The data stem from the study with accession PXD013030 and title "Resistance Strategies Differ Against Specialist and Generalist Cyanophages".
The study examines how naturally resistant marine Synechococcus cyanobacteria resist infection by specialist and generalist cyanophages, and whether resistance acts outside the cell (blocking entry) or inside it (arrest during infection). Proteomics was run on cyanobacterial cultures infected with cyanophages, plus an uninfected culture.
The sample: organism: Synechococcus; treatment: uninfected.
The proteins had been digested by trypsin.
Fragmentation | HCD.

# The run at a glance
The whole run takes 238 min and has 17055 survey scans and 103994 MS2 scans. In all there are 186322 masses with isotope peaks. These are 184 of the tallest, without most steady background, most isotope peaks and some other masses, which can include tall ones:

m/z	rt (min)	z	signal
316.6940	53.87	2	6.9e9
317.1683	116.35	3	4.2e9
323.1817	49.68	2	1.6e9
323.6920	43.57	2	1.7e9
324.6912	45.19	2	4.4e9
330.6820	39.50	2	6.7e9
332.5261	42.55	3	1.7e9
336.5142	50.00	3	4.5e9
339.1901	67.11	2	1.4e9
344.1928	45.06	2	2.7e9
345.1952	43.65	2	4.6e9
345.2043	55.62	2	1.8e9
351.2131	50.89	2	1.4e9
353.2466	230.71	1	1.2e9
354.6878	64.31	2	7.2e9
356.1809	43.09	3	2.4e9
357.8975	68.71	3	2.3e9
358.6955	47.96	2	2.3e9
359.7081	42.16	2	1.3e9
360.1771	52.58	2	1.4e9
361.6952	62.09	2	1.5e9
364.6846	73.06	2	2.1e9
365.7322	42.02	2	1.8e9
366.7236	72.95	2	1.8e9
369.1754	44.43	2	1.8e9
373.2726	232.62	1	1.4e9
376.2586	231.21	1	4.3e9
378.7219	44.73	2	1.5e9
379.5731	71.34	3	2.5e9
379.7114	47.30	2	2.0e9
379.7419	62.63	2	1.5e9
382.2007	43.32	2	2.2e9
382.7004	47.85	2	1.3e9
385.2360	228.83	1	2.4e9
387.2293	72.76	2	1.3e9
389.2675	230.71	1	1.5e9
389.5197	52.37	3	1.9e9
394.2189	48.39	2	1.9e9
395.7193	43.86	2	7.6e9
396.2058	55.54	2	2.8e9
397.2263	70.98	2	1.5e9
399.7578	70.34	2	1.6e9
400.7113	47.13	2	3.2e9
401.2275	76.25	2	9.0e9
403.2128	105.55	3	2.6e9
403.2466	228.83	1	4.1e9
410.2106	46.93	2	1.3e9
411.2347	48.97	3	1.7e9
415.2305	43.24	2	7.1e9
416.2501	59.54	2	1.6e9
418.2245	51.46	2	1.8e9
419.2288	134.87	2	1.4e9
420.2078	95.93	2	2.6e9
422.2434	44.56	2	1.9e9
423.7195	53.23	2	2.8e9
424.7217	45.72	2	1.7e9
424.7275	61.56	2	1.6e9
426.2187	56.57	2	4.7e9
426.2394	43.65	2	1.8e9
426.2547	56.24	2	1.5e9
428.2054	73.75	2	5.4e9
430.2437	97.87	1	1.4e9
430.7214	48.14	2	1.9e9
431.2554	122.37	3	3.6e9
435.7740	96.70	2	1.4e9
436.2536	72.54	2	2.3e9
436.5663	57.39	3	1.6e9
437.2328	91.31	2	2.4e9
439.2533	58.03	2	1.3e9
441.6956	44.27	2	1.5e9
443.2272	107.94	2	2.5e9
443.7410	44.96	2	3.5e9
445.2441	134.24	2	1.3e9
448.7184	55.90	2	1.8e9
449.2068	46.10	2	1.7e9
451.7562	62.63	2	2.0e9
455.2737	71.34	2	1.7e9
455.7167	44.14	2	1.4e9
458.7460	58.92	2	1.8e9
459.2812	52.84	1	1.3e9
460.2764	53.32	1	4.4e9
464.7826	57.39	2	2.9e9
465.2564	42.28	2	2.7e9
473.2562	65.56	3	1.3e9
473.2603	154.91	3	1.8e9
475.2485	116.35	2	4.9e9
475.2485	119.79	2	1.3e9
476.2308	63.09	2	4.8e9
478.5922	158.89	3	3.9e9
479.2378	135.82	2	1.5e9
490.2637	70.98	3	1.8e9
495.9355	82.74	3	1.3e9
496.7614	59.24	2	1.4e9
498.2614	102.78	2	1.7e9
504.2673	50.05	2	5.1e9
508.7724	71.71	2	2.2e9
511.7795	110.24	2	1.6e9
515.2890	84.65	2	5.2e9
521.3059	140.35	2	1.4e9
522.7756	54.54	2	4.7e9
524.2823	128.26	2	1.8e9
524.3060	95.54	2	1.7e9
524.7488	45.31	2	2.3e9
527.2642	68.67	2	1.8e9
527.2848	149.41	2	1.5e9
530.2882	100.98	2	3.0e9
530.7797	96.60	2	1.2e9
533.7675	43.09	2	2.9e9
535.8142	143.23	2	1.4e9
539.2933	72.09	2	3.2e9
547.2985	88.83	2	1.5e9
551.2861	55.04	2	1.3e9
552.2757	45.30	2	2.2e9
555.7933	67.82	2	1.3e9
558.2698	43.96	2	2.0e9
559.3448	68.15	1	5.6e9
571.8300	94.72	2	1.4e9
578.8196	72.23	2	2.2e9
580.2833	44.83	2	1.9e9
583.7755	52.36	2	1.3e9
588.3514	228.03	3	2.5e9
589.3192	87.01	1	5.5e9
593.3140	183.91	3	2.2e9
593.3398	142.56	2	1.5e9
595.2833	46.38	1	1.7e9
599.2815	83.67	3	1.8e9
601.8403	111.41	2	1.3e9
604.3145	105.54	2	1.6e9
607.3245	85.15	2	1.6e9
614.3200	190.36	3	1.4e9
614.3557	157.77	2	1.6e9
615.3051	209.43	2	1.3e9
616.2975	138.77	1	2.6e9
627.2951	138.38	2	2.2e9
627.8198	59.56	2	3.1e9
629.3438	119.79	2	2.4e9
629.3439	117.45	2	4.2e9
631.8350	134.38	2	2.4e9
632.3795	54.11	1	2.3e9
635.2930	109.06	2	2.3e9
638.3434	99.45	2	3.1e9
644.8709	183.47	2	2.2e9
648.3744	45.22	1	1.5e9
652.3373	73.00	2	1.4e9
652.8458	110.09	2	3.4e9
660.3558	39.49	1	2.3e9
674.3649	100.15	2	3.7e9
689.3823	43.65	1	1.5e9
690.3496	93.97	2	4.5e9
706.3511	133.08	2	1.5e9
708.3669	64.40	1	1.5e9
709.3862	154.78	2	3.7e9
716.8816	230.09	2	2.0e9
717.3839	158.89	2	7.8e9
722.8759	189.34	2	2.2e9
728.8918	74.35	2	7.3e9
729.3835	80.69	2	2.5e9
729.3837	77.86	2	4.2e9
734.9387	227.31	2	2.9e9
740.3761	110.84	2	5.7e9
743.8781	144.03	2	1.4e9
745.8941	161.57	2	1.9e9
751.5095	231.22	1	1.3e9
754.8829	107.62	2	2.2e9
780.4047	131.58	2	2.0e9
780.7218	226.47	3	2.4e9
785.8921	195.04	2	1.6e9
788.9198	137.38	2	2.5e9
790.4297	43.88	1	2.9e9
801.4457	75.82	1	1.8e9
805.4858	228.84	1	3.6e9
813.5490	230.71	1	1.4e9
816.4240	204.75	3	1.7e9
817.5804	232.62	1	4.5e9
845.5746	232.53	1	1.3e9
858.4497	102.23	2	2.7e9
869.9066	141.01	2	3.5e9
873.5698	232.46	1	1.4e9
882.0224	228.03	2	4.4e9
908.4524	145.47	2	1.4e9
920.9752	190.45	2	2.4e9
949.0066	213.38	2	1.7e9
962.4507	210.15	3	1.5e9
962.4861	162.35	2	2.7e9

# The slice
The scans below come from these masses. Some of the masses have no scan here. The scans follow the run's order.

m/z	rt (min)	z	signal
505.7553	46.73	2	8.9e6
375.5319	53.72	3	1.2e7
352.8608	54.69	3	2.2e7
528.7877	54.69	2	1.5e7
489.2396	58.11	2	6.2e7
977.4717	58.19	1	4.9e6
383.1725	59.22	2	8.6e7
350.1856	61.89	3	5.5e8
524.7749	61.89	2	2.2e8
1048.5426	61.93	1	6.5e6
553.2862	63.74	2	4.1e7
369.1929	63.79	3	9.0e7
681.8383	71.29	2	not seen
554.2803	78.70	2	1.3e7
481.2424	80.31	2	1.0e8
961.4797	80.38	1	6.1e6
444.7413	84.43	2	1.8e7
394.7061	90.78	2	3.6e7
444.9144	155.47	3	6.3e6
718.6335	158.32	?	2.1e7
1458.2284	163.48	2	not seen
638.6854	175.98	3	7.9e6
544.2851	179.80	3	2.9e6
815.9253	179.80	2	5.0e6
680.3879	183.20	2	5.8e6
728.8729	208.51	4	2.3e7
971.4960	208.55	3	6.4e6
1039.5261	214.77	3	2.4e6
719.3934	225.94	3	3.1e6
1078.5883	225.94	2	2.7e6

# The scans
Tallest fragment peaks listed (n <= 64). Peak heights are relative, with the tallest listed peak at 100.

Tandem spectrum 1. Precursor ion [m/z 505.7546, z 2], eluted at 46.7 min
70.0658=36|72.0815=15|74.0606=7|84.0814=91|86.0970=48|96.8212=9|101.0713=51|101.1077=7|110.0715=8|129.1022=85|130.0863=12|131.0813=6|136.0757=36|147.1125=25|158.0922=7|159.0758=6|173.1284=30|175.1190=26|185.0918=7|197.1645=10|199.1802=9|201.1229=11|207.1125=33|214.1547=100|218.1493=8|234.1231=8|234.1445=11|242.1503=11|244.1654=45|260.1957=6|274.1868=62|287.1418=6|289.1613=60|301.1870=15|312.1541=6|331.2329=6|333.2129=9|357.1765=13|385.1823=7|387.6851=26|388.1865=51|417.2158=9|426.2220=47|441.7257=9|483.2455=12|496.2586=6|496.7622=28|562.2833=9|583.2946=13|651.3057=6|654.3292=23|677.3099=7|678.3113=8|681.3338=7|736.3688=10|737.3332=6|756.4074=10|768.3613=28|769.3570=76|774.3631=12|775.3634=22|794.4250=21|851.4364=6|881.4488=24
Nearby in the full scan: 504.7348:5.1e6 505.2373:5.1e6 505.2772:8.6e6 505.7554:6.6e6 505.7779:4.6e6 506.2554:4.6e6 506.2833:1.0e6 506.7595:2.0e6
Assigned peaks: y1 +R (175.1190) | y2 +V (274.1868) | y5 +GHD (583.2946) | y6 +A (654.3292) | y7 +D (769.3570) | y7²⁺ (385.1823) | y8²⁺ +L (441.7257) | b2 +[Carbamidomethyl]-AL (242.1503) | b3 +D (357.1765) | y1-NH3 (158.0922) | a1 (101.0713) | a2 (214.1547) | immonium V (72.0815) | immonium L/I (86.0970) | immonium H (110.0715)
Possible peptides:
1. [Carbamidomethyl]-ALDAGHDVR [80%]

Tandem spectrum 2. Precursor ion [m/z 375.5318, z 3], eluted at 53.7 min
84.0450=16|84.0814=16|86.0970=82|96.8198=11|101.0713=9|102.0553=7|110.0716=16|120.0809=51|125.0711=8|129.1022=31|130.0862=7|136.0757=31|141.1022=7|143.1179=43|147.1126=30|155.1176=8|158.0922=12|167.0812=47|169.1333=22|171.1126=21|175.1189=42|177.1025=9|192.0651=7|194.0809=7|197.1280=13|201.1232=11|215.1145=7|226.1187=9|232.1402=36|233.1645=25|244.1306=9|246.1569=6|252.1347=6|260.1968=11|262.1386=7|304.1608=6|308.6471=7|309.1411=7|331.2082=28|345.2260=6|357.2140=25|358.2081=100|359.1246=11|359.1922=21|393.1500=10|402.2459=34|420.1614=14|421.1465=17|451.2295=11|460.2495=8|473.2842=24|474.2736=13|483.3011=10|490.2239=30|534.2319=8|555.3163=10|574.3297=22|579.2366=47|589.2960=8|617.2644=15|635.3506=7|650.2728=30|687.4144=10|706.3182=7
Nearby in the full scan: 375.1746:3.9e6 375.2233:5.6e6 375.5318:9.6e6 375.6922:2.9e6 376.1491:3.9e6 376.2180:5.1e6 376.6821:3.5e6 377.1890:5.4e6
Assigned peaks: y1 +R (175.1189) | y2 +G (232.1402) | y3 +V (331.2082) | y4 +A (402.2459) | y5 +A (473.2842) | y6 +T (574.3297) | y7 +L (687.4144) | y1-NH3 (158.0922) | y2-NH3 (215.1145) | b4-H2O (420.1614) | b4-NH3 (421.1465) | b5-NH3 (534.2319) | b7-NH3 (706.3182) | a1 (101.0713) | internal TAA-H2O (226.1187) | internal TAA (244.1306) | internal LTAA (357.2140) | immonium Q-NH3 (84.0450) | immonium L/I (86.0970) | immonium H (110.0716)
Possible peptides:
1. QDGHLTAAVGR [99%]

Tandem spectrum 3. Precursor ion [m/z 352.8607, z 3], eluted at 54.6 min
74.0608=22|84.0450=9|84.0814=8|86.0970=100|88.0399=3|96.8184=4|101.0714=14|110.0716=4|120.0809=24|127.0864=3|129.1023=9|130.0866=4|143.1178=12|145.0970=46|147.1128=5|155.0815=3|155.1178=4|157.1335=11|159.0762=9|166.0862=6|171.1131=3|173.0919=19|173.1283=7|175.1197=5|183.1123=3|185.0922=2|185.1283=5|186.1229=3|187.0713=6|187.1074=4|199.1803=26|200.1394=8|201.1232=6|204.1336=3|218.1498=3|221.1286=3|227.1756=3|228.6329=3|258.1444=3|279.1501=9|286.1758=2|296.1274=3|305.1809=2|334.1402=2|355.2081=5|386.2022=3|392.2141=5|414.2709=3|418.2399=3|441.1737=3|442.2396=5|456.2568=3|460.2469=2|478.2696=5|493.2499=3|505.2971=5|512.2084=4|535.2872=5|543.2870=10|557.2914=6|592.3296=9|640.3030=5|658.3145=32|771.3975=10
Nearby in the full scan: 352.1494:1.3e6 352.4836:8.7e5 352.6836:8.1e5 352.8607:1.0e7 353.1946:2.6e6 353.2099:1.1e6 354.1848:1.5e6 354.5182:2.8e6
Assigned peaks: y1 +K (147.1128) | y1²⁺ (74.0608) | y2 +A (218.1498) | y3 +H (355.2081) | y4 +S (442.2396) | y5 +T (543.2870) | y6 +D (658.3145) | y7 +I (771.3975) | y7²⁺ (386.2022) | b2 +TA (173.0919) | b3 +L (286.1758) | y1-H2O (129.1023) | y1-NH3 (130.0866) | y2-H2O (200.1394) | y2-NH3 (201.1232) | y6-H2O (640.3030) | b2-H2O (155.0815) | a2 (145.0970) | internal AL-CO (157.1335) | internal AL (185.1283) | internal LI-CO (199.1803) | internal LI (227.1756) | internal DTSH (441.1737) | immonium K-NH3 (84.0814) | immonium L/I (86.0970) | immonium D (88.0399) | immonium H (110.0716)
Possible peptides:
1. TALIDTSHAK [99%]

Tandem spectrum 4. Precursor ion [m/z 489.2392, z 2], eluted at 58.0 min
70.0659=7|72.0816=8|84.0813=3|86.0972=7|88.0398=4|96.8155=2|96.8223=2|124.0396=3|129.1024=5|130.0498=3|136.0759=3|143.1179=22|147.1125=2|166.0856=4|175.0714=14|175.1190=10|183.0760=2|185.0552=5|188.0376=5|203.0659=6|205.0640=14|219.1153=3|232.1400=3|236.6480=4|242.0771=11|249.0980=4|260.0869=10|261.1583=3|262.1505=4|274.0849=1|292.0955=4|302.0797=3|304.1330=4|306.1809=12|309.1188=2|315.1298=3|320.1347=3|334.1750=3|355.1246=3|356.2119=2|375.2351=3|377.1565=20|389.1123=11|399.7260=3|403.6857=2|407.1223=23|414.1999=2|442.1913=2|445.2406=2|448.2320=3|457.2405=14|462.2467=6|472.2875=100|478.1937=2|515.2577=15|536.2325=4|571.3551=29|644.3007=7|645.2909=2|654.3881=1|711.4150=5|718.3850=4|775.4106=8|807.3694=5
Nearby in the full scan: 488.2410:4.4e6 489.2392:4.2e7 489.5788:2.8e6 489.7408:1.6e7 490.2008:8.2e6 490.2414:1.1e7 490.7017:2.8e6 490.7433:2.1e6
Assigned peaks: y1 +R (175.1190) | y2 +S (262.1505) | y3 +I (375.2351) | y4 +P (472.2875) | y4²⁺ (236.6480) | y5 +V (571.3551) | y6 +M[Oxidation] (718.3850) | y7 +G (775.4106) | b2 +DS (203.0659) | b3 +G (260.0869) | b4 +M[Oxidation] (407.1223) | y6-CH4SO (654.3881) | y7-CH4SO (711.4150) | b2-H2O (185.0552) | b3-H2O (242.0771) | b4-H2O (389.1123) | b5-CH4SO (442.1913) | a1 (88.0398) | a2 (175.0714) | precursor-CH4SO²⁺ (457.2405) | internal GM[Oxidation] (205.0640) | internal SGM[Oxidation]-H2O (274.0849) | internal SGM[Oxidation] (292.0955) | internal GM[Oxidation]V (304.1330) | immonium P (70.0659) | immonium V (72.0816) | immonium L/I (86.0972)
Possible peptides:
1. DSGM[Oxidation]VPISR [99%]

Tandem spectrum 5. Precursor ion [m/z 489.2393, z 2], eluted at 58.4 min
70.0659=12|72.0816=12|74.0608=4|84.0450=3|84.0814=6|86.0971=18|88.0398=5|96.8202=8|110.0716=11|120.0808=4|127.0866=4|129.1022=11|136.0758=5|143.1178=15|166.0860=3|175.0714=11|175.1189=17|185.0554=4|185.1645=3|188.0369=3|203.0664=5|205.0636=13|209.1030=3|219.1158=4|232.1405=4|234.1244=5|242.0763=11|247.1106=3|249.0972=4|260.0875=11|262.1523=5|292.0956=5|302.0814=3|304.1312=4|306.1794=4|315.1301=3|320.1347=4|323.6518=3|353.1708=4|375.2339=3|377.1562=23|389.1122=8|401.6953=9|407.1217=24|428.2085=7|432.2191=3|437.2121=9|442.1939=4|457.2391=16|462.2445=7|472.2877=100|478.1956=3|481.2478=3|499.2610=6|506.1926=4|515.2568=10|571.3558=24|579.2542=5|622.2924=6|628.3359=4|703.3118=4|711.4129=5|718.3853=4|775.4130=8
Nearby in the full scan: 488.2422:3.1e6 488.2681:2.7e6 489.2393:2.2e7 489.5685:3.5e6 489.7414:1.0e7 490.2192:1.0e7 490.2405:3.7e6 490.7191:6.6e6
Same precursor as scan 4 and at about the same time. The peaks in common include that scan's b4, y1, y2, y3, y4, y5, y6 and y7.
Assigned peaks: y1 +R (175.1189) | y2 +S (262.1523) | y3 +I (375.2339) | y4 +P (472.2877) | y5 +V (571.3558) | y6 +M[Oxidation] (718.3853) | y7 +G (775.4130) | b2 +DS (203.0664) | b3 +G (260.0875) | b4 +M[Oxidation] (407.1217) | b5 +V (506.1926) | y7-CH4SO (711.4129) | b2-H2O (185.0554) | b3-H2O (242.0763) | b4-H2O (389.1122) | b5-CH4SO (442.1939) | a1 (88.0398) | a2 (175.0714) | a5 (478.1956) | precursor-CH4SO²⁺ (457.2391) | internal GM[Oxidation] (205.0636) | internal M[Oxidation]V-CO (219.1158) | internal M[Oxidation]V (247.1106) | internal SGM[Oxidation] (292.0956) | internal GM[Oxidation]V (304.1312) | immonium P (70.0659) | immonium V (72.0816) | immonium L/I (86.0971)
Possible peptides:
1. DSGM[Oxidation]VPISR [99%]

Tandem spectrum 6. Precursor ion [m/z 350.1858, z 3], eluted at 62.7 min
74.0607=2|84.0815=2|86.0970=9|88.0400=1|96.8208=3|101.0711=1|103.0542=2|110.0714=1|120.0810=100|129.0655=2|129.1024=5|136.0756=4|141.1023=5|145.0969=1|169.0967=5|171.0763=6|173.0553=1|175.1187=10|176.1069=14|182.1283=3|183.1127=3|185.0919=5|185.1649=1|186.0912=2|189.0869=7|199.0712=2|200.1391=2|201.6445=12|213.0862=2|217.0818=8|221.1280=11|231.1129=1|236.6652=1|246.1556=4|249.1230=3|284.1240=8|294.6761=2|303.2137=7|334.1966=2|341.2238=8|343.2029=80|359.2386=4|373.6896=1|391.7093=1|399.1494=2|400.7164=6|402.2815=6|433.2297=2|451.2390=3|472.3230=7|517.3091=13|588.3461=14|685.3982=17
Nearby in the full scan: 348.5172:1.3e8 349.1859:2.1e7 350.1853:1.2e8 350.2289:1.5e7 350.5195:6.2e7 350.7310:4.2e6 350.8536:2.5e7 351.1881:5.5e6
Assigned peaks: y1 +R (175.1187) | y2 +K (303.2137) | y3 +V (402.2815) | y3²⁺ (201.6445) | y4 +D (517.3091) | y5 +A (588.3461) | y5²⁺ (294.6761) | y6 +P (685.3982) | y6²⁺ (343.2029) | y7²⁺ +D (400.7164) | y8²⁺ +T (451.2390) | b2 +FT (249.1230) | y6-H2O²⁺ (334.1966) | y7-H2O²⁺ (391.7093) | b2-H2O (231.1129) | a2 (221.1280) | internal PA-CO (141.1023) | internal PA (169.0967) | internal DP-CO (185.0919) | internal TD-CO (189.0869) | internal TD-H2O (199.0712) | internal DP (213.0862) | internal TD (217.0818) | internal DPA (284.1240) | internal DPAD (399.1494) | immonium T (74.0607) | immonium K-NH3 (84.0815) | immonium D (88.0400) | immonium F (120.0810)
Possible peptides:
1. FTDPADVKR [99%]

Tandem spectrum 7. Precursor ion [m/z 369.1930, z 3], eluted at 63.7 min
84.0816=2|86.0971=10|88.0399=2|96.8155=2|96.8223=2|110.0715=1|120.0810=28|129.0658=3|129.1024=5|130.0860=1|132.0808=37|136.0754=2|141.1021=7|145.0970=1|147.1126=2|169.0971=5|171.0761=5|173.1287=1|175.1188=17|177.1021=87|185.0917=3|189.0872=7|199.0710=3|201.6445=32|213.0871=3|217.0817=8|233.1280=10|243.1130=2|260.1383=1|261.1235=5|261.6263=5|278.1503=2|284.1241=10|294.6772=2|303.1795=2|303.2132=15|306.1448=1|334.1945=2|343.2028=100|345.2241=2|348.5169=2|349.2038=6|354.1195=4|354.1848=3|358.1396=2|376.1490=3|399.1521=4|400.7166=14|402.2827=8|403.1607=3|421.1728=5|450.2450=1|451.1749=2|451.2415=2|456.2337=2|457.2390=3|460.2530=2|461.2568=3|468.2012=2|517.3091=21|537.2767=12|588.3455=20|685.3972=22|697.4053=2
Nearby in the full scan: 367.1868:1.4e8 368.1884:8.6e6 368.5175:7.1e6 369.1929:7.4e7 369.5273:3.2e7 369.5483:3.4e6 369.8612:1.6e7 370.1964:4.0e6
Relative to scan 6, the neutral mass is about 57.02 Da heavier. Recurring here: scan 6's y3²⁺, y4, y5, y5²⁺, y6, y6²⁺, y7²⁺ and y8²⁺. Moved by the same mass: scan 6's b2 to 306.1448.
Assigned peaks: y1 +R (175.1188) | y2 +K (303.2132) | y3 +V (402.2827) | y3²⁺ (201.6445) | y4 +D (517.3091) | y5 +A (588.3455) | y5²⁺ (294.6772) | y6 +P (685.3972) | y6²⁺ (343.2028) | y7²⁺ +D (400.7166) | y8²⁺ +T (451.2415) | b2 +[Carbamidomethyl]-FT (306.1448) | b3 +D (421.1728) | y6-H2O²⁺ (334.1945) | b3-H2O (403.1607) | a1 (177.1021) | a2 (278.1503) | internal PA-CO (141.1021) | internal PA (169.0971) | internal DP-CO (185.0917) | internal TD-CO (189.0872) | internal TD-H2O (199.0710) | internal DP (213.0871) | internal TD (217.0817) | internal DPA (284.1241) | internal DPAD (399.1521) | immonium K-NH3 (84.0816) | immonium D (88.0399) | immonium F (120.0810)
Possible peptides:
1. [Carbamidomethyl]-FTDPADVKR [90%]

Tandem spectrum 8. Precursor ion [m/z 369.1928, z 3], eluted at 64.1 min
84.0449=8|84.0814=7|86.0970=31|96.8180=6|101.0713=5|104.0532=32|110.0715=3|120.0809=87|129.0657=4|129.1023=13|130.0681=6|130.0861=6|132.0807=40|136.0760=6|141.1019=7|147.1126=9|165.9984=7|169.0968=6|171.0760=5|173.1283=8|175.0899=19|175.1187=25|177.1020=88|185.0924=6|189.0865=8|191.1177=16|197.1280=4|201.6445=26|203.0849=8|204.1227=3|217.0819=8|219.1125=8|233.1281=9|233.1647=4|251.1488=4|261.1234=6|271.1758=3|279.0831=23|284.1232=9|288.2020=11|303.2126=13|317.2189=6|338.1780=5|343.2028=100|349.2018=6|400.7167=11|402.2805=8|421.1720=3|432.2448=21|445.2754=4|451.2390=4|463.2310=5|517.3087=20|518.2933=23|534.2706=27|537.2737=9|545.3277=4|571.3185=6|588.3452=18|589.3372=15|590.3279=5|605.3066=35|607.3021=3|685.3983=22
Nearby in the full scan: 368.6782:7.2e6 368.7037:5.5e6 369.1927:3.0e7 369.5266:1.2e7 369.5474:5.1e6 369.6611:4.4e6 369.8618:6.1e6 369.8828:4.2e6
The same precursor as scan 7 and at about the same time. Shared peaks include scan 7's y3, y3²⁺, y4, y5, y6, y6²⁺, y7²⁺ and y8²⁺.
Assigned peaks: y1 +R (175.1187) | y2 +K (303.2126) | y3 +V (402.2805) | y3²⁺ (201.6445) | y4 +D (517.3087) | y5 +A (588.3452) | y6 +P (685.3983) | y6²⁺ (343.2028) | y7²⁺ +D (400.7167) | y8²⁺ +T (451.2390) | b3 +[Carbamidomethyl]-FTD (421.1720) | y5-NH3 (571.3185) | a1 (177.1020) | internal PA-CO (141.1019) | internal PA (169.0968) | internal TD-CO (189.0865) | internal TD (217.0819) | internal DPA (284.1232) | immonium K-NH3 (84.0814) | immonium F (120.0809)
Possible peptides:
1. [Carbamidomethyl]-FTDPADVKR [90%]

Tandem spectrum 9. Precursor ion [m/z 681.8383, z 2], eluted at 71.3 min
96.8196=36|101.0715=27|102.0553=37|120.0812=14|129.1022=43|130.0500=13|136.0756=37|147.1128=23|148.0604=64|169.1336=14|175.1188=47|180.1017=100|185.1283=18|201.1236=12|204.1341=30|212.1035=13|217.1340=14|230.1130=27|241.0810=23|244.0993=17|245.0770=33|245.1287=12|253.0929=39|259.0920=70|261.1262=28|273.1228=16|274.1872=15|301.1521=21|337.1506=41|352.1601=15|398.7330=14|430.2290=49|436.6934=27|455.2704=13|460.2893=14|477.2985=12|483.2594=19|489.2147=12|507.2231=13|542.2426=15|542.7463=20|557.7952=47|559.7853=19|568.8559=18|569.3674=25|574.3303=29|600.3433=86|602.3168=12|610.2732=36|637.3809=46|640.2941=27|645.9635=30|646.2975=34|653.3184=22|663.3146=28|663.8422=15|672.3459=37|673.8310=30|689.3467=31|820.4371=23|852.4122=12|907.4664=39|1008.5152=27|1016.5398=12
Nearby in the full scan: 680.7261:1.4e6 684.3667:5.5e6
Assigned peaks: y1 +R (175.1188) | y2 +V (274.1872) | y4 +SV (460.2893) | y5 +N (574.3303) | y7 +M[Oxidation]V (820.4371) | y8 +S (907.4664) | y9 +T (1008.5152) | y10-H2O²⁺ (559.7853) | b3-H2O (337.1506) | a1 (102.0553) | immonium Q (101.0715)
Possible peptides:
1. EPQTSM[Oxidation]VNSVVR [99%]

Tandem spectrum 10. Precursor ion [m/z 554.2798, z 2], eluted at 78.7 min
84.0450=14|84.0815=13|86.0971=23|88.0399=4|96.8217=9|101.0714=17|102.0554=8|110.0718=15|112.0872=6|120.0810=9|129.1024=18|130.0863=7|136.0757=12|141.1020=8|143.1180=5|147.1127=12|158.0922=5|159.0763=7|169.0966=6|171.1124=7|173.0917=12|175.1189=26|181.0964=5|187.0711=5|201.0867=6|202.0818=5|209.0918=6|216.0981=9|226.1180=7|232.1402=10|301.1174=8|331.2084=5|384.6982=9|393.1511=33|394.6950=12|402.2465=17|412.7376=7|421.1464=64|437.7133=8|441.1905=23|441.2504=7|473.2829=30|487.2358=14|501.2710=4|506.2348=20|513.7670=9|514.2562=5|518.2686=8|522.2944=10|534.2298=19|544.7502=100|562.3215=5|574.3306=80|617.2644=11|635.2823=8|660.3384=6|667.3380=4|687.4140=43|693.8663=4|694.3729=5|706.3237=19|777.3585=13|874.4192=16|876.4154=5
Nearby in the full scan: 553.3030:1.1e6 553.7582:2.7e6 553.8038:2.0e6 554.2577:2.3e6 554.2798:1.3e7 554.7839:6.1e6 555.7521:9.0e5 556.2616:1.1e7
Relative to scan 2, the neutral mass is about 17.03 Da lighter. Shared peaks include that scan's y1, y2, y3, y4, y5, y6 and y7.
Assigned peaks: y1 +R (175.1189) | y2 +G (232.1402) | y3 +V (331.2084) | y4 +A (402.2465) | y5 +A (473.2829) | y6 +T (574.3306) | y7 +L (687.4140) | y8²⁺ +H (412.7376) | y9²⁺ +G (441.2504) | b4 (421.1464) | b5 +L (534.2298) | b6 +T (635.2823) | b8 +AA (777.3585) | b9 +V (876.4154) | y1-NH3 (158.0922) | b6-H2O (617.2644) | a1 (84.0450) | a4 (393.1511) | a5 (506.2348) | internal AV-CO (143.1180) | internal AV (171.1124) | internal TA (173.0917) | immonium L/I (86.0971) | immonium D (88.0399) | immonium Q (101.0714) | immonium H (110.0718) | immonium R-NH3 (112.0872)
Possible peptides:
1. [Gln->pyro-Glu]-QDGHLTAAVGR [99%]

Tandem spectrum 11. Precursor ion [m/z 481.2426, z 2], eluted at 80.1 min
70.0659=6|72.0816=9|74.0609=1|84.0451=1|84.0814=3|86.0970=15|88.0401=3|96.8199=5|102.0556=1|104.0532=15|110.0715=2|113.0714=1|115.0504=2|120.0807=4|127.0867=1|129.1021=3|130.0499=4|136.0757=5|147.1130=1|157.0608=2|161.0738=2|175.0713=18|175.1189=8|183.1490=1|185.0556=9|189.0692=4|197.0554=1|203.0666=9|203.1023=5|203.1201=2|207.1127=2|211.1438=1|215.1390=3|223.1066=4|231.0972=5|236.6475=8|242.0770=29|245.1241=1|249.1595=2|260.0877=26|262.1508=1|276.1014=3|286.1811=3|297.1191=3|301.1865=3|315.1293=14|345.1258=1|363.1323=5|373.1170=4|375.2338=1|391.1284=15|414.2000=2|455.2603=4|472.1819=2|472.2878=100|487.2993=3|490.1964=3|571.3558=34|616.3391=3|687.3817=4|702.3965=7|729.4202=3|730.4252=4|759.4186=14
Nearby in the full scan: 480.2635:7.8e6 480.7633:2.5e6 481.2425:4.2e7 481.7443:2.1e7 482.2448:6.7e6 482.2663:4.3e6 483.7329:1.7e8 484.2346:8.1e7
Against scan 4, this peptide measures about 15.99 Da lighter. Shared peaks include that scan's b2, b3, y1, y2, y3, y4, y4²⁺ and y5. Moved by the same mass: scan 4's b4 to 391.1284, y6 to 702.3965, y7 to 759.4186.
Assigned peaks: y1 +R (175.1189) | y2 +S (262.1508) | y3 +I (375.2338) | y4 +P (472.2878) | y4²⁺ (236.6475) | y5 +V (571.3558) | y5²⁺ (286.1811) | y6 +M (702.3965) | y7 +G (759.4186) | b2 +DS (203.0666) | b3 +G (260.0877) | b4 +M (391.1284) | b5 +V (490.1964) | y2-NH3 (245.1241) | y4-NH3 (455.2603) | b2-H2O (185.0556) | b3-H2O (242.0770) | b4-H2O (373.1170) | b5-H2O (472.1819) | a1 (88.0401) | a2 (175.0713) | a4 (363.1323) | internal GM-CO (161.0738) | internal PI-CO (183.1490) | internal GM (189.0692) | internal PI (211.1438) | internal SGM (276.1014) | immonium P (70.0659) | immonium V (72.0816) | immonium L/I (86.0970) | immonium M (104.0532)
Possible peptides:
1. DSGMVPISR [99%]

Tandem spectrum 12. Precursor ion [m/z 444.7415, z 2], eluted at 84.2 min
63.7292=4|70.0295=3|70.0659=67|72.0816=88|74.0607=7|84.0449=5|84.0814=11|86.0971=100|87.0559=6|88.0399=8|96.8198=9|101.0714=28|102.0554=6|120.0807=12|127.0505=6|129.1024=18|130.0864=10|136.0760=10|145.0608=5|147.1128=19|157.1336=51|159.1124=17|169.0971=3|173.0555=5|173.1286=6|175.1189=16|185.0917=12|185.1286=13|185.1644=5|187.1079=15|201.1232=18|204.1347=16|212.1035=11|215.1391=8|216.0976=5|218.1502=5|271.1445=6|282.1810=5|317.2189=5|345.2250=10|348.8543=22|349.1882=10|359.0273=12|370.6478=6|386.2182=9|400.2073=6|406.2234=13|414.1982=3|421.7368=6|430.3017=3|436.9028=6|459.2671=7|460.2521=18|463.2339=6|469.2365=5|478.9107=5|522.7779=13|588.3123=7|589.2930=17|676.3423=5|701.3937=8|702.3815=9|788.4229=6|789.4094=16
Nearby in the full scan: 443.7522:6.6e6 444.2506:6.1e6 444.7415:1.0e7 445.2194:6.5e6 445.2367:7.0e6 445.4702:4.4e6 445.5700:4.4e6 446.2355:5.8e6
Assigned peaks: y1 +R (175.1189) | y3 +GL (345.2250) | y4 +D (460.2521) | y7 +LTD (789.4094) | a2 (185.1644) | immonium V (72.0816) | immonium T (74.0607) | immonium L/I (86.0971) | immonium D (88.0399)
Possible peptides:
1. VLTDDGLR [60%]
Probably mixed in: VSLENGLR, 2+, precursor 444.25. Ions: b2 (187.1079) | y4 (459.2671) | y5 (588.3123) | y6 (701.3937) | y7 (788.4229)

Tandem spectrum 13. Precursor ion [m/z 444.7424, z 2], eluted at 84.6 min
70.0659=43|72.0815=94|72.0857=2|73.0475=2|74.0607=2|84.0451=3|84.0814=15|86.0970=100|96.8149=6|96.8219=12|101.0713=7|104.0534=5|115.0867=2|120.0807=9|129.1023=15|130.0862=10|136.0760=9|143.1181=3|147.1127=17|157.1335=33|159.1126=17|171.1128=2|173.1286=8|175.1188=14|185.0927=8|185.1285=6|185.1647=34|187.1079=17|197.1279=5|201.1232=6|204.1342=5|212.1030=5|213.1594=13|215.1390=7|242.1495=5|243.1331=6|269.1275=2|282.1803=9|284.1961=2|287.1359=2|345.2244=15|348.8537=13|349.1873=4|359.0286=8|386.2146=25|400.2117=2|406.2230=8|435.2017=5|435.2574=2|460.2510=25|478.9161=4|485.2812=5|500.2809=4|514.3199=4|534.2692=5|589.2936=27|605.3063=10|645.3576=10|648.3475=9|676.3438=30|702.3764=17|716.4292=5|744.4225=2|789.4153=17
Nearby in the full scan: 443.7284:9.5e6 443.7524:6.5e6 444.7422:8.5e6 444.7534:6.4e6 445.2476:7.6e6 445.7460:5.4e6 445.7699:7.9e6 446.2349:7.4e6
Assigned peaks: y1 +R (175.1188) | y3 +GL (345.2244) | y4 +D (460.2510) | y7 +LTD (789.4153) | b2 +VL (213.1594) | a2 (185.1647) | immonium V (72.0815) | immonium T (74.0607) | immonium L/I (86.0970)
Possible peptides:
1. VLTDDGLR [65%]
Probably mixed in: AGLYVPGGR, 2+, precursor 445.25. Ions: b3 (242.1495) | y4 (386.2146) | y5 (485.2812) | y6 (648.3475)

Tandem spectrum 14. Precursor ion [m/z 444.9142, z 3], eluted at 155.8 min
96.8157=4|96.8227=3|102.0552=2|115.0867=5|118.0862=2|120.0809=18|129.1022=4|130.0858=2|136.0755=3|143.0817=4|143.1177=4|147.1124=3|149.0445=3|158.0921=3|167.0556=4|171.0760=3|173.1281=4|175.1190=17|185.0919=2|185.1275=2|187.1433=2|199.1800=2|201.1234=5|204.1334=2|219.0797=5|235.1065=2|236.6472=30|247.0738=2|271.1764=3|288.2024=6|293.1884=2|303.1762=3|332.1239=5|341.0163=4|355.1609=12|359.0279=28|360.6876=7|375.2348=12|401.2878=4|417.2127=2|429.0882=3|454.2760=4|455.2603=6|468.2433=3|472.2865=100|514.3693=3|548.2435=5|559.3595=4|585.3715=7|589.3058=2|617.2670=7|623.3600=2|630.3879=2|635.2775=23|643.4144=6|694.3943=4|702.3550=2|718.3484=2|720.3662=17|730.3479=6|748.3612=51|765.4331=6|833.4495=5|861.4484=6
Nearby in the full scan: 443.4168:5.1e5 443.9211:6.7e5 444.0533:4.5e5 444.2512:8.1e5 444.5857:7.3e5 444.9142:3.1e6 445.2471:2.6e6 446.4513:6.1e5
Assigned peaks: y1 +R (175.1190) | y2 +I (288.2024) | y3 +S (375.2348) | y4 +P (472.2865) | y4²⁺ (236.6472) | y5 +L (585.3715) | y5²⁺ (293.1884) | b4 (548.2435) | b5 +S (635.2775) | b6 +L (748.3612) | b7 +L (861.4484) | y1-NH3 (158.0921) | y2-NH3 (271.1764) | y4-H2O (454.2760) | y4-NH3 (455.2603) | b5-H2O (617.2670) | b6-H2O (730.3479) | a1 (102.0552) | a6 (720.3662) | a7 (833.4495) | internal SL-CO (173.1281) | internal PS (185.0919) | internal SL (201.1234) | immonium F (120.0809)
Possible peptides:
1. ERFDSLLPSIR [99%]

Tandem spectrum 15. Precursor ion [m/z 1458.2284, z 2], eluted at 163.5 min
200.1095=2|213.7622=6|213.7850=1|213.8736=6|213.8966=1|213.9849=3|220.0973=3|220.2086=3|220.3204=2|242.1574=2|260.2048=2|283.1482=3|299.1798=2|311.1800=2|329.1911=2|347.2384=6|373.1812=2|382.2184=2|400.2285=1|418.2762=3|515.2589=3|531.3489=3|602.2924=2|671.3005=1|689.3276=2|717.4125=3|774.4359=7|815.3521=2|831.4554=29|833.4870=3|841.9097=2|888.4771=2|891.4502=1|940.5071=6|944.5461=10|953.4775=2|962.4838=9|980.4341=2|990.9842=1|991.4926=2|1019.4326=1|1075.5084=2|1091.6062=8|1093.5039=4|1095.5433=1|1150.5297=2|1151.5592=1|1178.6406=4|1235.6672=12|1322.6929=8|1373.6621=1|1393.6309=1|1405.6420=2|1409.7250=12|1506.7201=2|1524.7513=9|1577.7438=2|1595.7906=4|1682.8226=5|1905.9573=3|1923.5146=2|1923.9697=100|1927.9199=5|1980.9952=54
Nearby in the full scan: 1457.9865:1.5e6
Assigned peaks: b11 (980.4341) | b12 +I (1093.5039) | b13 +G (1150.5297) | b16 +GGE (1393.6309) | b17 +L (1506.7201) | b18 +A (1577.7438) | b21 +SLK (1905.9573) | b21²⁺ (953.4775) | y3-H2O (400.2285) | y9-NH3 (991.4926) | b8-H2O (671.3005) | b10-H2O (815.3521) | b12-H2O (1075.5084)
Possible peptides:
1. AAVSADSSGSFIGGGELASLKSFIADGN[Deamidated]KR as its M+2 isotope [50%]
2. AAVSADSSGSFIGGGELASLKSFIADGNKR as its M+3 isotope [5%]
The extra dalton could be deamidation or an isotope peak.

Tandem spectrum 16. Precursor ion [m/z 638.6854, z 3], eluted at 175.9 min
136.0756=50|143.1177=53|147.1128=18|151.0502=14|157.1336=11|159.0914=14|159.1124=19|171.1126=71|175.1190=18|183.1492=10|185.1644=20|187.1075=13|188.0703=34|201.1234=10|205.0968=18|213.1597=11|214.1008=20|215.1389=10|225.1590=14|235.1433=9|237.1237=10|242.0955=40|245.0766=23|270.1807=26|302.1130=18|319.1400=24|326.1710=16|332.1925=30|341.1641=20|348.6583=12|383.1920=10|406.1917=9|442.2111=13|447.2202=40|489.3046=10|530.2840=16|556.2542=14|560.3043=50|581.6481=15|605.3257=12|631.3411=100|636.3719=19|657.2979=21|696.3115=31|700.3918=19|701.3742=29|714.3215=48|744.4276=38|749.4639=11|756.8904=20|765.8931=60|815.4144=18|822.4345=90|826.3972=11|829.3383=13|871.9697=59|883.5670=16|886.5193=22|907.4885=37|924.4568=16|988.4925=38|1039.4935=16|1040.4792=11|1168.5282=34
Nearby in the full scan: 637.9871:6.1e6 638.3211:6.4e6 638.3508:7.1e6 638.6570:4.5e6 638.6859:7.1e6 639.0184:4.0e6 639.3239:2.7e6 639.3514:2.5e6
Assigned peaks: y1 +K (147.1128) | y4 +TQL (489.3046) | y5 +F (636.3719) | y7 +HL (886.5193) | y11²⁺ (701.3742) | y12²⁺ +E (765.8931) | y13²⁺ +L (822.4345) | y14²⁺ +V (871.9697) | y14³⁺ (581.6481) | y15²⁺ +A (907.4885) | y15³⁺ (605.3257) | b2 +VA (171.1126) | b3 +V (270.1807) | y12-H2O²⁺ (756.8904) | a2 (143.1177)
Possible peptides:
1. VAVLEEEEKHLFTQLK as its M+1 isotope [99%]

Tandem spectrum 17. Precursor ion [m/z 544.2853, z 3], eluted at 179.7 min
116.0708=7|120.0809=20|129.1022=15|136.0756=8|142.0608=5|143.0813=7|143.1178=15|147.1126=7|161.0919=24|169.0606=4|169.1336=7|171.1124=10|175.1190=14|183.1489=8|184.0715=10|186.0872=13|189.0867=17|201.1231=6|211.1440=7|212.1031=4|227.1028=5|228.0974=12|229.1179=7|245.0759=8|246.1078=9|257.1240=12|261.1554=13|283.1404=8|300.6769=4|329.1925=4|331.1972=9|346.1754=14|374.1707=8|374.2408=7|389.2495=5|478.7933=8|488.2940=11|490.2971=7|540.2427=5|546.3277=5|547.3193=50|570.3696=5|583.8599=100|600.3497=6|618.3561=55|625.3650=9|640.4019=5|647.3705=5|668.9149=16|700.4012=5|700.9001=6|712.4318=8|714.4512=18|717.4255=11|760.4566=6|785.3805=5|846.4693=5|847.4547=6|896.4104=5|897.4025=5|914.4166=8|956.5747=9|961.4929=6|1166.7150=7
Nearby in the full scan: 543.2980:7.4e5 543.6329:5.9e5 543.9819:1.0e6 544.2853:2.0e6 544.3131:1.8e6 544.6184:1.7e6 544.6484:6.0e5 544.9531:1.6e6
Assigned peaks: y1 +R (175.1190) | y3 +LT (389.2495) | y4 +T (490.2971) | y5 +G (547.3193) | y6 +A (618.3561) | y7 +V (717.4255) | y8 +E (846.4693) | y9 +D (961.4929) | b2 +AN (186.0872) | b3 +A (257.1240) | b9 (785.3805) | b10 +E (914.4166) | y6-H2O (600.3497) | y6-H2O²⁺ (300.6769) | y7-NH3 (700.4012) | b2-NH3 (169.0606) | b7-NH3 (540.2427) | b10-H2O (896.4104) | b10-NH3 (897.4025)
Possible peptides:
1. ANAAGTALDEVAGTLTR [99%]

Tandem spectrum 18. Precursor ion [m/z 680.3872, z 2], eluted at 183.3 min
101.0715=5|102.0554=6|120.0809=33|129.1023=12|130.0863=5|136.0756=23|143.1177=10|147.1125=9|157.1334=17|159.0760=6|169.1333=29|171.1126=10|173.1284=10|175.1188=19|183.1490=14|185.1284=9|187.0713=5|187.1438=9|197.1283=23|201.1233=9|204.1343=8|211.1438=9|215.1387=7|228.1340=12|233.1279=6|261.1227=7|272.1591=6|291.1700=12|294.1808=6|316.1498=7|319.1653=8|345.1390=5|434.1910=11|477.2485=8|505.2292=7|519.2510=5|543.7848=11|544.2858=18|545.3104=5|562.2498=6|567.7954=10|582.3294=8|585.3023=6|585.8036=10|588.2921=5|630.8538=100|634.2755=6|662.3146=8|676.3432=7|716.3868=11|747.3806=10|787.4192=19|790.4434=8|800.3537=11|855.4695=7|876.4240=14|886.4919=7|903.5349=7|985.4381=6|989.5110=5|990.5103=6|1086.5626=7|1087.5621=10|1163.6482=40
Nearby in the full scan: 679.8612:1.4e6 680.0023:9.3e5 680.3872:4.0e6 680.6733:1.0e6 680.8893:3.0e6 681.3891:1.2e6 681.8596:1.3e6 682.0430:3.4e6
Assigned peaks: y1 +K (147.1125) | y2 +G (204.1343) | y4 +C[Carbamidomethyl]L (477.2485) | y7 +TVI (790.4434) | y8 +I (903.5349) | y10 +PY (1163.6482) | y10²⁺ (582.3294) | y11²⁺ +P (630.8538) | b2 +VP (197.1283) | b3 +P (294.1808) | y1-H2O (129.1023) | y1-NH3 (130.0863) | a2 (169.1333) | immonium Y (136.0756)
Possible peptides:
1. VPPYITVIC[Carbamidomethyl]LGK [99%]

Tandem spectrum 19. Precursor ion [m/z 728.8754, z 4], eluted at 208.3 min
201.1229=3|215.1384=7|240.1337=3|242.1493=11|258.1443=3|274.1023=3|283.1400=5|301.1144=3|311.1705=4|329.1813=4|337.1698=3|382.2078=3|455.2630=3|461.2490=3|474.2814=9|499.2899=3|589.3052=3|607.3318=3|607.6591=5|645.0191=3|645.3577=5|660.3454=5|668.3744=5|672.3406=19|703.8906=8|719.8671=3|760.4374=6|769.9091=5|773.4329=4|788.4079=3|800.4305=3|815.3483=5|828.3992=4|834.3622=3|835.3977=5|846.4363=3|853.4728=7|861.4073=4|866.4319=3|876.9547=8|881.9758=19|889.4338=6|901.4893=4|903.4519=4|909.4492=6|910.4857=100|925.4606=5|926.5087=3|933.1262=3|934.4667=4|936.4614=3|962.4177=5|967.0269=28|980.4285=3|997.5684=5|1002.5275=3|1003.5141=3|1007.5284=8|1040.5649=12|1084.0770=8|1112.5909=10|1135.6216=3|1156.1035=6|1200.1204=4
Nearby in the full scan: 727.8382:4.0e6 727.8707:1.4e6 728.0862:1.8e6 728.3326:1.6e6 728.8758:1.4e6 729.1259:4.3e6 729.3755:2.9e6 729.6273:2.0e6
Assigned peaks: y4 (474.2814) | y5 +D (589.3052) | y6 +A (660.3454) | y7 +I (773.4329) | y9 +SF (1007.5284) | y10 +K (1135.6216) | y12²⁺ +SL (668.3744) | y13²⁺ +A (703.8906) | y14²⁺ +L (760.4374) | y16²⁺ +GE (853.4728) | y17²⁺ +G (881.9758) | y18²⁺ +G (910.4857) | y18³⁺ (607.3318) | y19²⁺ +I (967.0269) | y19³⁺ (645.0191) | y20²⁺ +F (1040.5649) | y21²⁺ +S (1084.0770) | y22²⁺ +G (1112.5909) | y23²⁺ +S (1156.1035) | b3 +AAV (242.1493) | b4 +S (329.1813) | b11 (980.4285) | y18-H2O²⁺ (901.4893) | b4-H2O (311.1705) | b5-H2O (382.2078) | b10-H2O (815.3483) | b11-H2O (962.4177) | internal SL (201.1229) | internal AVS-H2O (240.1337) | internal AVS (258.1443) | internal SAD (274.1023) | internal GGGE (301.1144) | y19³⁺ 13C (645.3577)
Possible peptides:
1. AAVSADSSGSFIGGGELASLKSFIADGNKR [99%]

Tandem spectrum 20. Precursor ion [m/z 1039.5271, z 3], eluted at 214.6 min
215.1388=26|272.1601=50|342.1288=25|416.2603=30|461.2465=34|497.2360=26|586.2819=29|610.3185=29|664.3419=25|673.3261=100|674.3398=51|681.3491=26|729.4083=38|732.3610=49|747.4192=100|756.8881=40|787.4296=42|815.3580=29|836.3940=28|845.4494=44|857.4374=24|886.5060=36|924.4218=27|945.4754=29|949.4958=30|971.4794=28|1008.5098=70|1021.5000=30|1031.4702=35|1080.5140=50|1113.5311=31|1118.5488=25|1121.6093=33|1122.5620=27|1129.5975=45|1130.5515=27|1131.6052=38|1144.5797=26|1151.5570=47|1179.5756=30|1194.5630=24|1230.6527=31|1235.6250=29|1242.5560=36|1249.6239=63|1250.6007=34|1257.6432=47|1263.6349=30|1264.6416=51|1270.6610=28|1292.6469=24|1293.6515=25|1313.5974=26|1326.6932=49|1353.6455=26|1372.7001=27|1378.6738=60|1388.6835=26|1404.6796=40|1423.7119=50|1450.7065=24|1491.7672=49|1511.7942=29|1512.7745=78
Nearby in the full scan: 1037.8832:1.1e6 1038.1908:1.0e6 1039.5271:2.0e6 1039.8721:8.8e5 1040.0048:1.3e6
Assigned peaks: y4 (416.2603) | y7 +NSD (732.3610) | y8 +L (845.4494) | y9 +Y (1008.5098) | y10 +L (1121.6093) | y11 +N (1235.6250) | y13 +ST (1423.7119) | b7 (747.4192) | b10 +PYN[Deamidated] (1122.5620) | b11 +G (1179.5756) | b12 +L (1292.6469) | b23²⁺ (1249.6239) | b7-H2O (729.4083) | b12 13C (1293.6515)
Possible peptides:
1. HPAIQTVPYN[Deamidated]GLAESLSTNLYLNSDGAIR as its M+1 isotope [90%]

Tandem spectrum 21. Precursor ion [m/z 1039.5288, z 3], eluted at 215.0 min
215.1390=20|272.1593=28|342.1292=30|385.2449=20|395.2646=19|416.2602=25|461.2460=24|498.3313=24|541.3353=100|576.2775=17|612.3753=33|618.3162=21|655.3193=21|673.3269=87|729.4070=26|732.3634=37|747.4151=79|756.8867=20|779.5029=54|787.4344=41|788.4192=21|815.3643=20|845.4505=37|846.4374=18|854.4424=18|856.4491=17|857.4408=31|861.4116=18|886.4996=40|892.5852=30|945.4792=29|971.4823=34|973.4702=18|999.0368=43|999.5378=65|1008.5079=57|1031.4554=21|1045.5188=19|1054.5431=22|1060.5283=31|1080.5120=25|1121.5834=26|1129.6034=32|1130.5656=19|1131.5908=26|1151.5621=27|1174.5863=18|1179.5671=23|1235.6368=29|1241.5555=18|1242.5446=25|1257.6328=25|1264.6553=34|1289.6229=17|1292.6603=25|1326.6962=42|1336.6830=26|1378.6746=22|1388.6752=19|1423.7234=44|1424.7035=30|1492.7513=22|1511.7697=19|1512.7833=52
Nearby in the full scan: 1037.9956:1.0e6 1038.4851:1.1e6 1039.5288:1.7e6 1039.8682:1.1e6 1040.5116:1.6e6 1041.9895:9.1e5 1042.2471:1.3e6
Assigned peaks: y4 (416.2602) | y6 +SD (618.3162) | y7 +N (732.3634) | y8 +L (845.4505) | y9 +Y (1008.5079) | y10 +L (1121.5834) | y11 +N (1235.6368) | y12 +T (1336.6830) | y13 +S (1423.7234) | b7 (747.4151) | b11 (1179.5671) | b12 +L (1292.6603) | b14 +AE (1492.7513) | b20²⁺ (1054.5431) | b7-H2O (729.4070) | b20-H2O²⁺ (1045.5188)
Possible peptides:
1. HPAIQTVPYN[Deamidated]GLAESLSTNLYLNSDGAIR as its M+1 isotope [90%]

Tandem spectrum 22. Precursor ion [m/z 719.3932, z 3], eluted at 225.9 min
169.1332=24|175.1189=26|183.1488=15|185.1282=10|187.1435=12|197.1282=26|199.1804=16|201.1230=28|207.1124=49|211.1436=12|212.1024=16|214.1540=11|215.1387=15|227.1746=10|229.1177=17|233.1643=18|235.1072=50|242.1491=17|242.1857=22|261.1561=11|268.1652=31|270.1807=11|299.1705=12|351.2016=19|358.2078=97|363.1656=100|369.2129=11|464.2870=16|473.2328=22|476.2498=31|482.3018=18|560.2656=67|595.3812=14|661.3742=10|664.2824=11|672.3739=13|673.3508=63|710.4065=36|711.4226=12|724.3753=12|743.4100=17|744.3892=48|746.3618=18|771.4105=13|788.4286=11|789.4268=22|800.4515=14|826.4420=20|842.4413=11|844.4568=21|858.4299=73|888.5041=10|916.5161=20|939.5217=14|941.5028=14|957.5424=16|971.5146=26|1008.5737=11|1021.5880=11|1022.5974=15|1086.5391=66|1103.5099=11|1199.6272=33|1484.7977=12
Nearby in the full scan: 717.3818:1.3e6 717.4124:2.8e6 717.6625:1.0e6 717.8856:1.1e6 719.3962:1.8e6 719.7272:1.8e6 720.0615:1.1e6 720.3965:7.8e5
Assigned peaks: y2 +NK (261.1561) | y3 +P (358.2078) | y4 +D (473.2328) | y5 +S (560.2656) | y6 +I (673.3508) | y7 +A (744.3892) | y8 +N (858.4299) | y9 +I (971.5146) | y10 +D (1086.5391) | y11 +I (1199.6272) | y14 +ATL (1484.7977) | b2 +AY (235.1072) | b3 +Q (363.1656) | b4 +L (476.2498) | b6 +PV (672.3739) | b7 +A (743.4100) | b8 +T (844.4568) | b9 +L (957.5424) | y17-H2O²⁺ (888.5041) | b8-H2O (826.4420) | b9-H2O (939.5217) | a2 (207.1124) | internal PV-CO (169.1332) | internal LP-CO (183.1488) | internal AI (185.1282) | internal TL-CO (187.1435) | internal PV (197.1282) | internal LI-CO (199.1804) | internal IS (201.1230) | internal LP (211.1436) | internal PN (212.1024) | internal QL-CO (214.1540) | internal TL (215.1387) | internal LI (227.1746) | internal ID (229.1177) | internal QL (242.1491) | internal PVA (268.1652) | internal INA (299.1705) | internal PVAT (369.2129) | internal PVATLI (595.3812)
Possible peptides:
1. AYQLPVATLIDINAISDPNK [99%]

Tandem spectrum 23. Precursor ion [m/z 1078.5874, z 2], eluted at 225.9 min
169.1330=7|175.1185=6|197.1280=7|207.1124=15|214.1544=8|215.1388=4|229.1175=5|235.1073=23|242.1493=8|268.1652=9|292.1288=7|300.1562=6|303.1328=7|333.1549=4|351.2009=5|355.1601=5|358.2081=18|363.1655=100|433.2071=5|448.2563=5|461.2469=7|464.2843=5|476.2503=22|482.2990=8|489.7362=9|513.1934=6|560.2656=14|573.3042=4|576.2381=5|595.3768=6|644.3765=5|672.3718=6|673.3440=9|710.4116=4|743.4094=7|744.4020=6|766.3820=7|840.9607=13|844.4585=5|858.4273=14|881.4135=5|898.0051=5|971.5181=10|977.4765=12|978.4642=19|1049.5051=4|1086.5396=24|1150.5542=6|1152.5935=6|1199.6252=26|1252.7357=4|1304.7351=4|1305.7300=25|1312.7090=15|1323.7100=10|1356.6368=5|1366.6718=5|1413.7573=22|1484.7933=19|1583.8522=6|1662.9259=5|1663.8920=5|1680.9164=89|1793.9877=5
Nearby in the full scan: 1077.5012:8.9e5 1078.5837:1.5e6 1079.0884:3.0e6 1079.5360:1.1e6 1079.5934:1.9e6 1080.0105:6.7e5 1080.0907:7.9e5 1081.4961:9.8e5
The same neutral mass as scan 22, in a different charge state and at about the same time. Recurring here: that scan's y3, y5, y6, y8, y9, y10, y11 and y14.
Assigned peaks: y3 +PNK (358.2081) | y5 +SD (560.2656) | y6 +I (673.3440) | y8 +NA (858.4273) | y9 +I (971.5181) | y10 +D (1086.5396) | y11 +I (1199.6252) | y12 +L (1312.7090) | y13 +T (1413.7573) | y14 +A (1484.7933) | y15 +V (1583.8522) | y16 +P (1680.9164) | y16²⁺ (840.9607) | y17 +L (1793.9877) | b2 +AY (235.1073) | b3 +Q (363.1655) | b4 +L (476.2503) | b5 +P (573.3042) | b6 +V (672.3718) | b7 +A (743.4094) | b8 +T (844.4585) | y16-NH3 (1663.8920) | a2 (207.1124) | a4 (448.2563) | a6 (644.3765) | internal PV-CO (169.1330) | internal PV (197.1280) | internal QL-CO (214.1544) | internal TL (215.1388) | internal ID (229.1175) | internal QL (242.1493) | internal PVA (268.1652) | internal YQ (292.1288) | internal PVATL (482.2990) | internal PVATLI (595.3768)
Possible peptides:
1. AYQLPVATLIDINAISDPNK [99%]

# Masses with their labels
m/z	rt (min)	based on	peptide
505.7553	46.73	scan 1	[Carbamidomethyl]-ALDAGHDVR (uncertain)
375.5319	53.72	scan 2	QDGHLTAAVGR
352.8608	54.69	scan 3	TALIDTSHAK
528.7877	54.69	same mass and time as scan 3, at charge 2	TALIDTSHAK
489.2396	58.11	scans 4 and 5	DSGM[Oxidation]VPISR
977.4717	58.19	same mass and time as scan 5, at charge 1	DSGM[Oxidation]VPISR
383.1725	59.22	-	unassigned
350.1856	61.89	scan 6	FTDPADVKR
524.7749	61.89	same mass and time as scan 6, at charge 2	FTDPADVKR
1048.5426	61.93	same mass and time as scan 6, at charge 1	FTDPADVKR
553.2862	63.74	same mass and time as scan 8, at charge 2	[Carbamidomethyl]-FTDPADVKR
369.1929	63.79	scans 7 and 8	[Carbamidomethyl]-FTDPADVKR
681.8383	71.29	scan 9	EPQTSM[Oxidation]VNSVVR
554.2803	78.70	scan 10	[Gln->pyro-Glu]-QDGHLTAAVGR
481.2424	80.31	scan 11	DSGMVPISR
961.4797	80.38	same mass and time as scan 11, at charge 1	DSGMVPISR
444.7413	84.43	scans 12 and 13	VLTDDGLR (uncertain)
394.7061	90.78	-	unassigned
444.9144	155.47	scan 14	ERFDSLLPSIR
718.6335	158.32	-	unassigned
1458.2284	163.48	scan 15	AAVSADSSGSFIGGGELASLKSFIADGN[Deamidated]KR as its M+2 isotope (uncertain)
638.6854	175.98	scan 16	VAVLEEEEKHLFTQLK as its M+1 isotope
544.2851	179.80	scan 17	ANAAGTALDEVAGTLTR
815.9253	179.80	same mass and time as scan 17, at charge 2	ANAAGTALDEVAGTLTR
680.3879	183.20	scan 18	VPPYITVIC[Carbamidomethyl]LGK
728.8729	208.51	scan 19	AAVSADSSGSFIGGGELASLKSFIADGNKR
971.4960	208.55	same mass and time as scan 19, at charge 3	AAVSADSSGSFIGGGELASLKSFIADGNKR
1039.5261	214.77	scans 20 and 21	HPAIQTVPYN[Deamidated]GLAESLSTNLYLNSDGAIR as its M+1 isotope
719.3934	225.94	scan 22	AYQLPVATLIDINAISDPNK
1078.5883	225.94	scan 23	AYQLPVATLIDINAISDPNK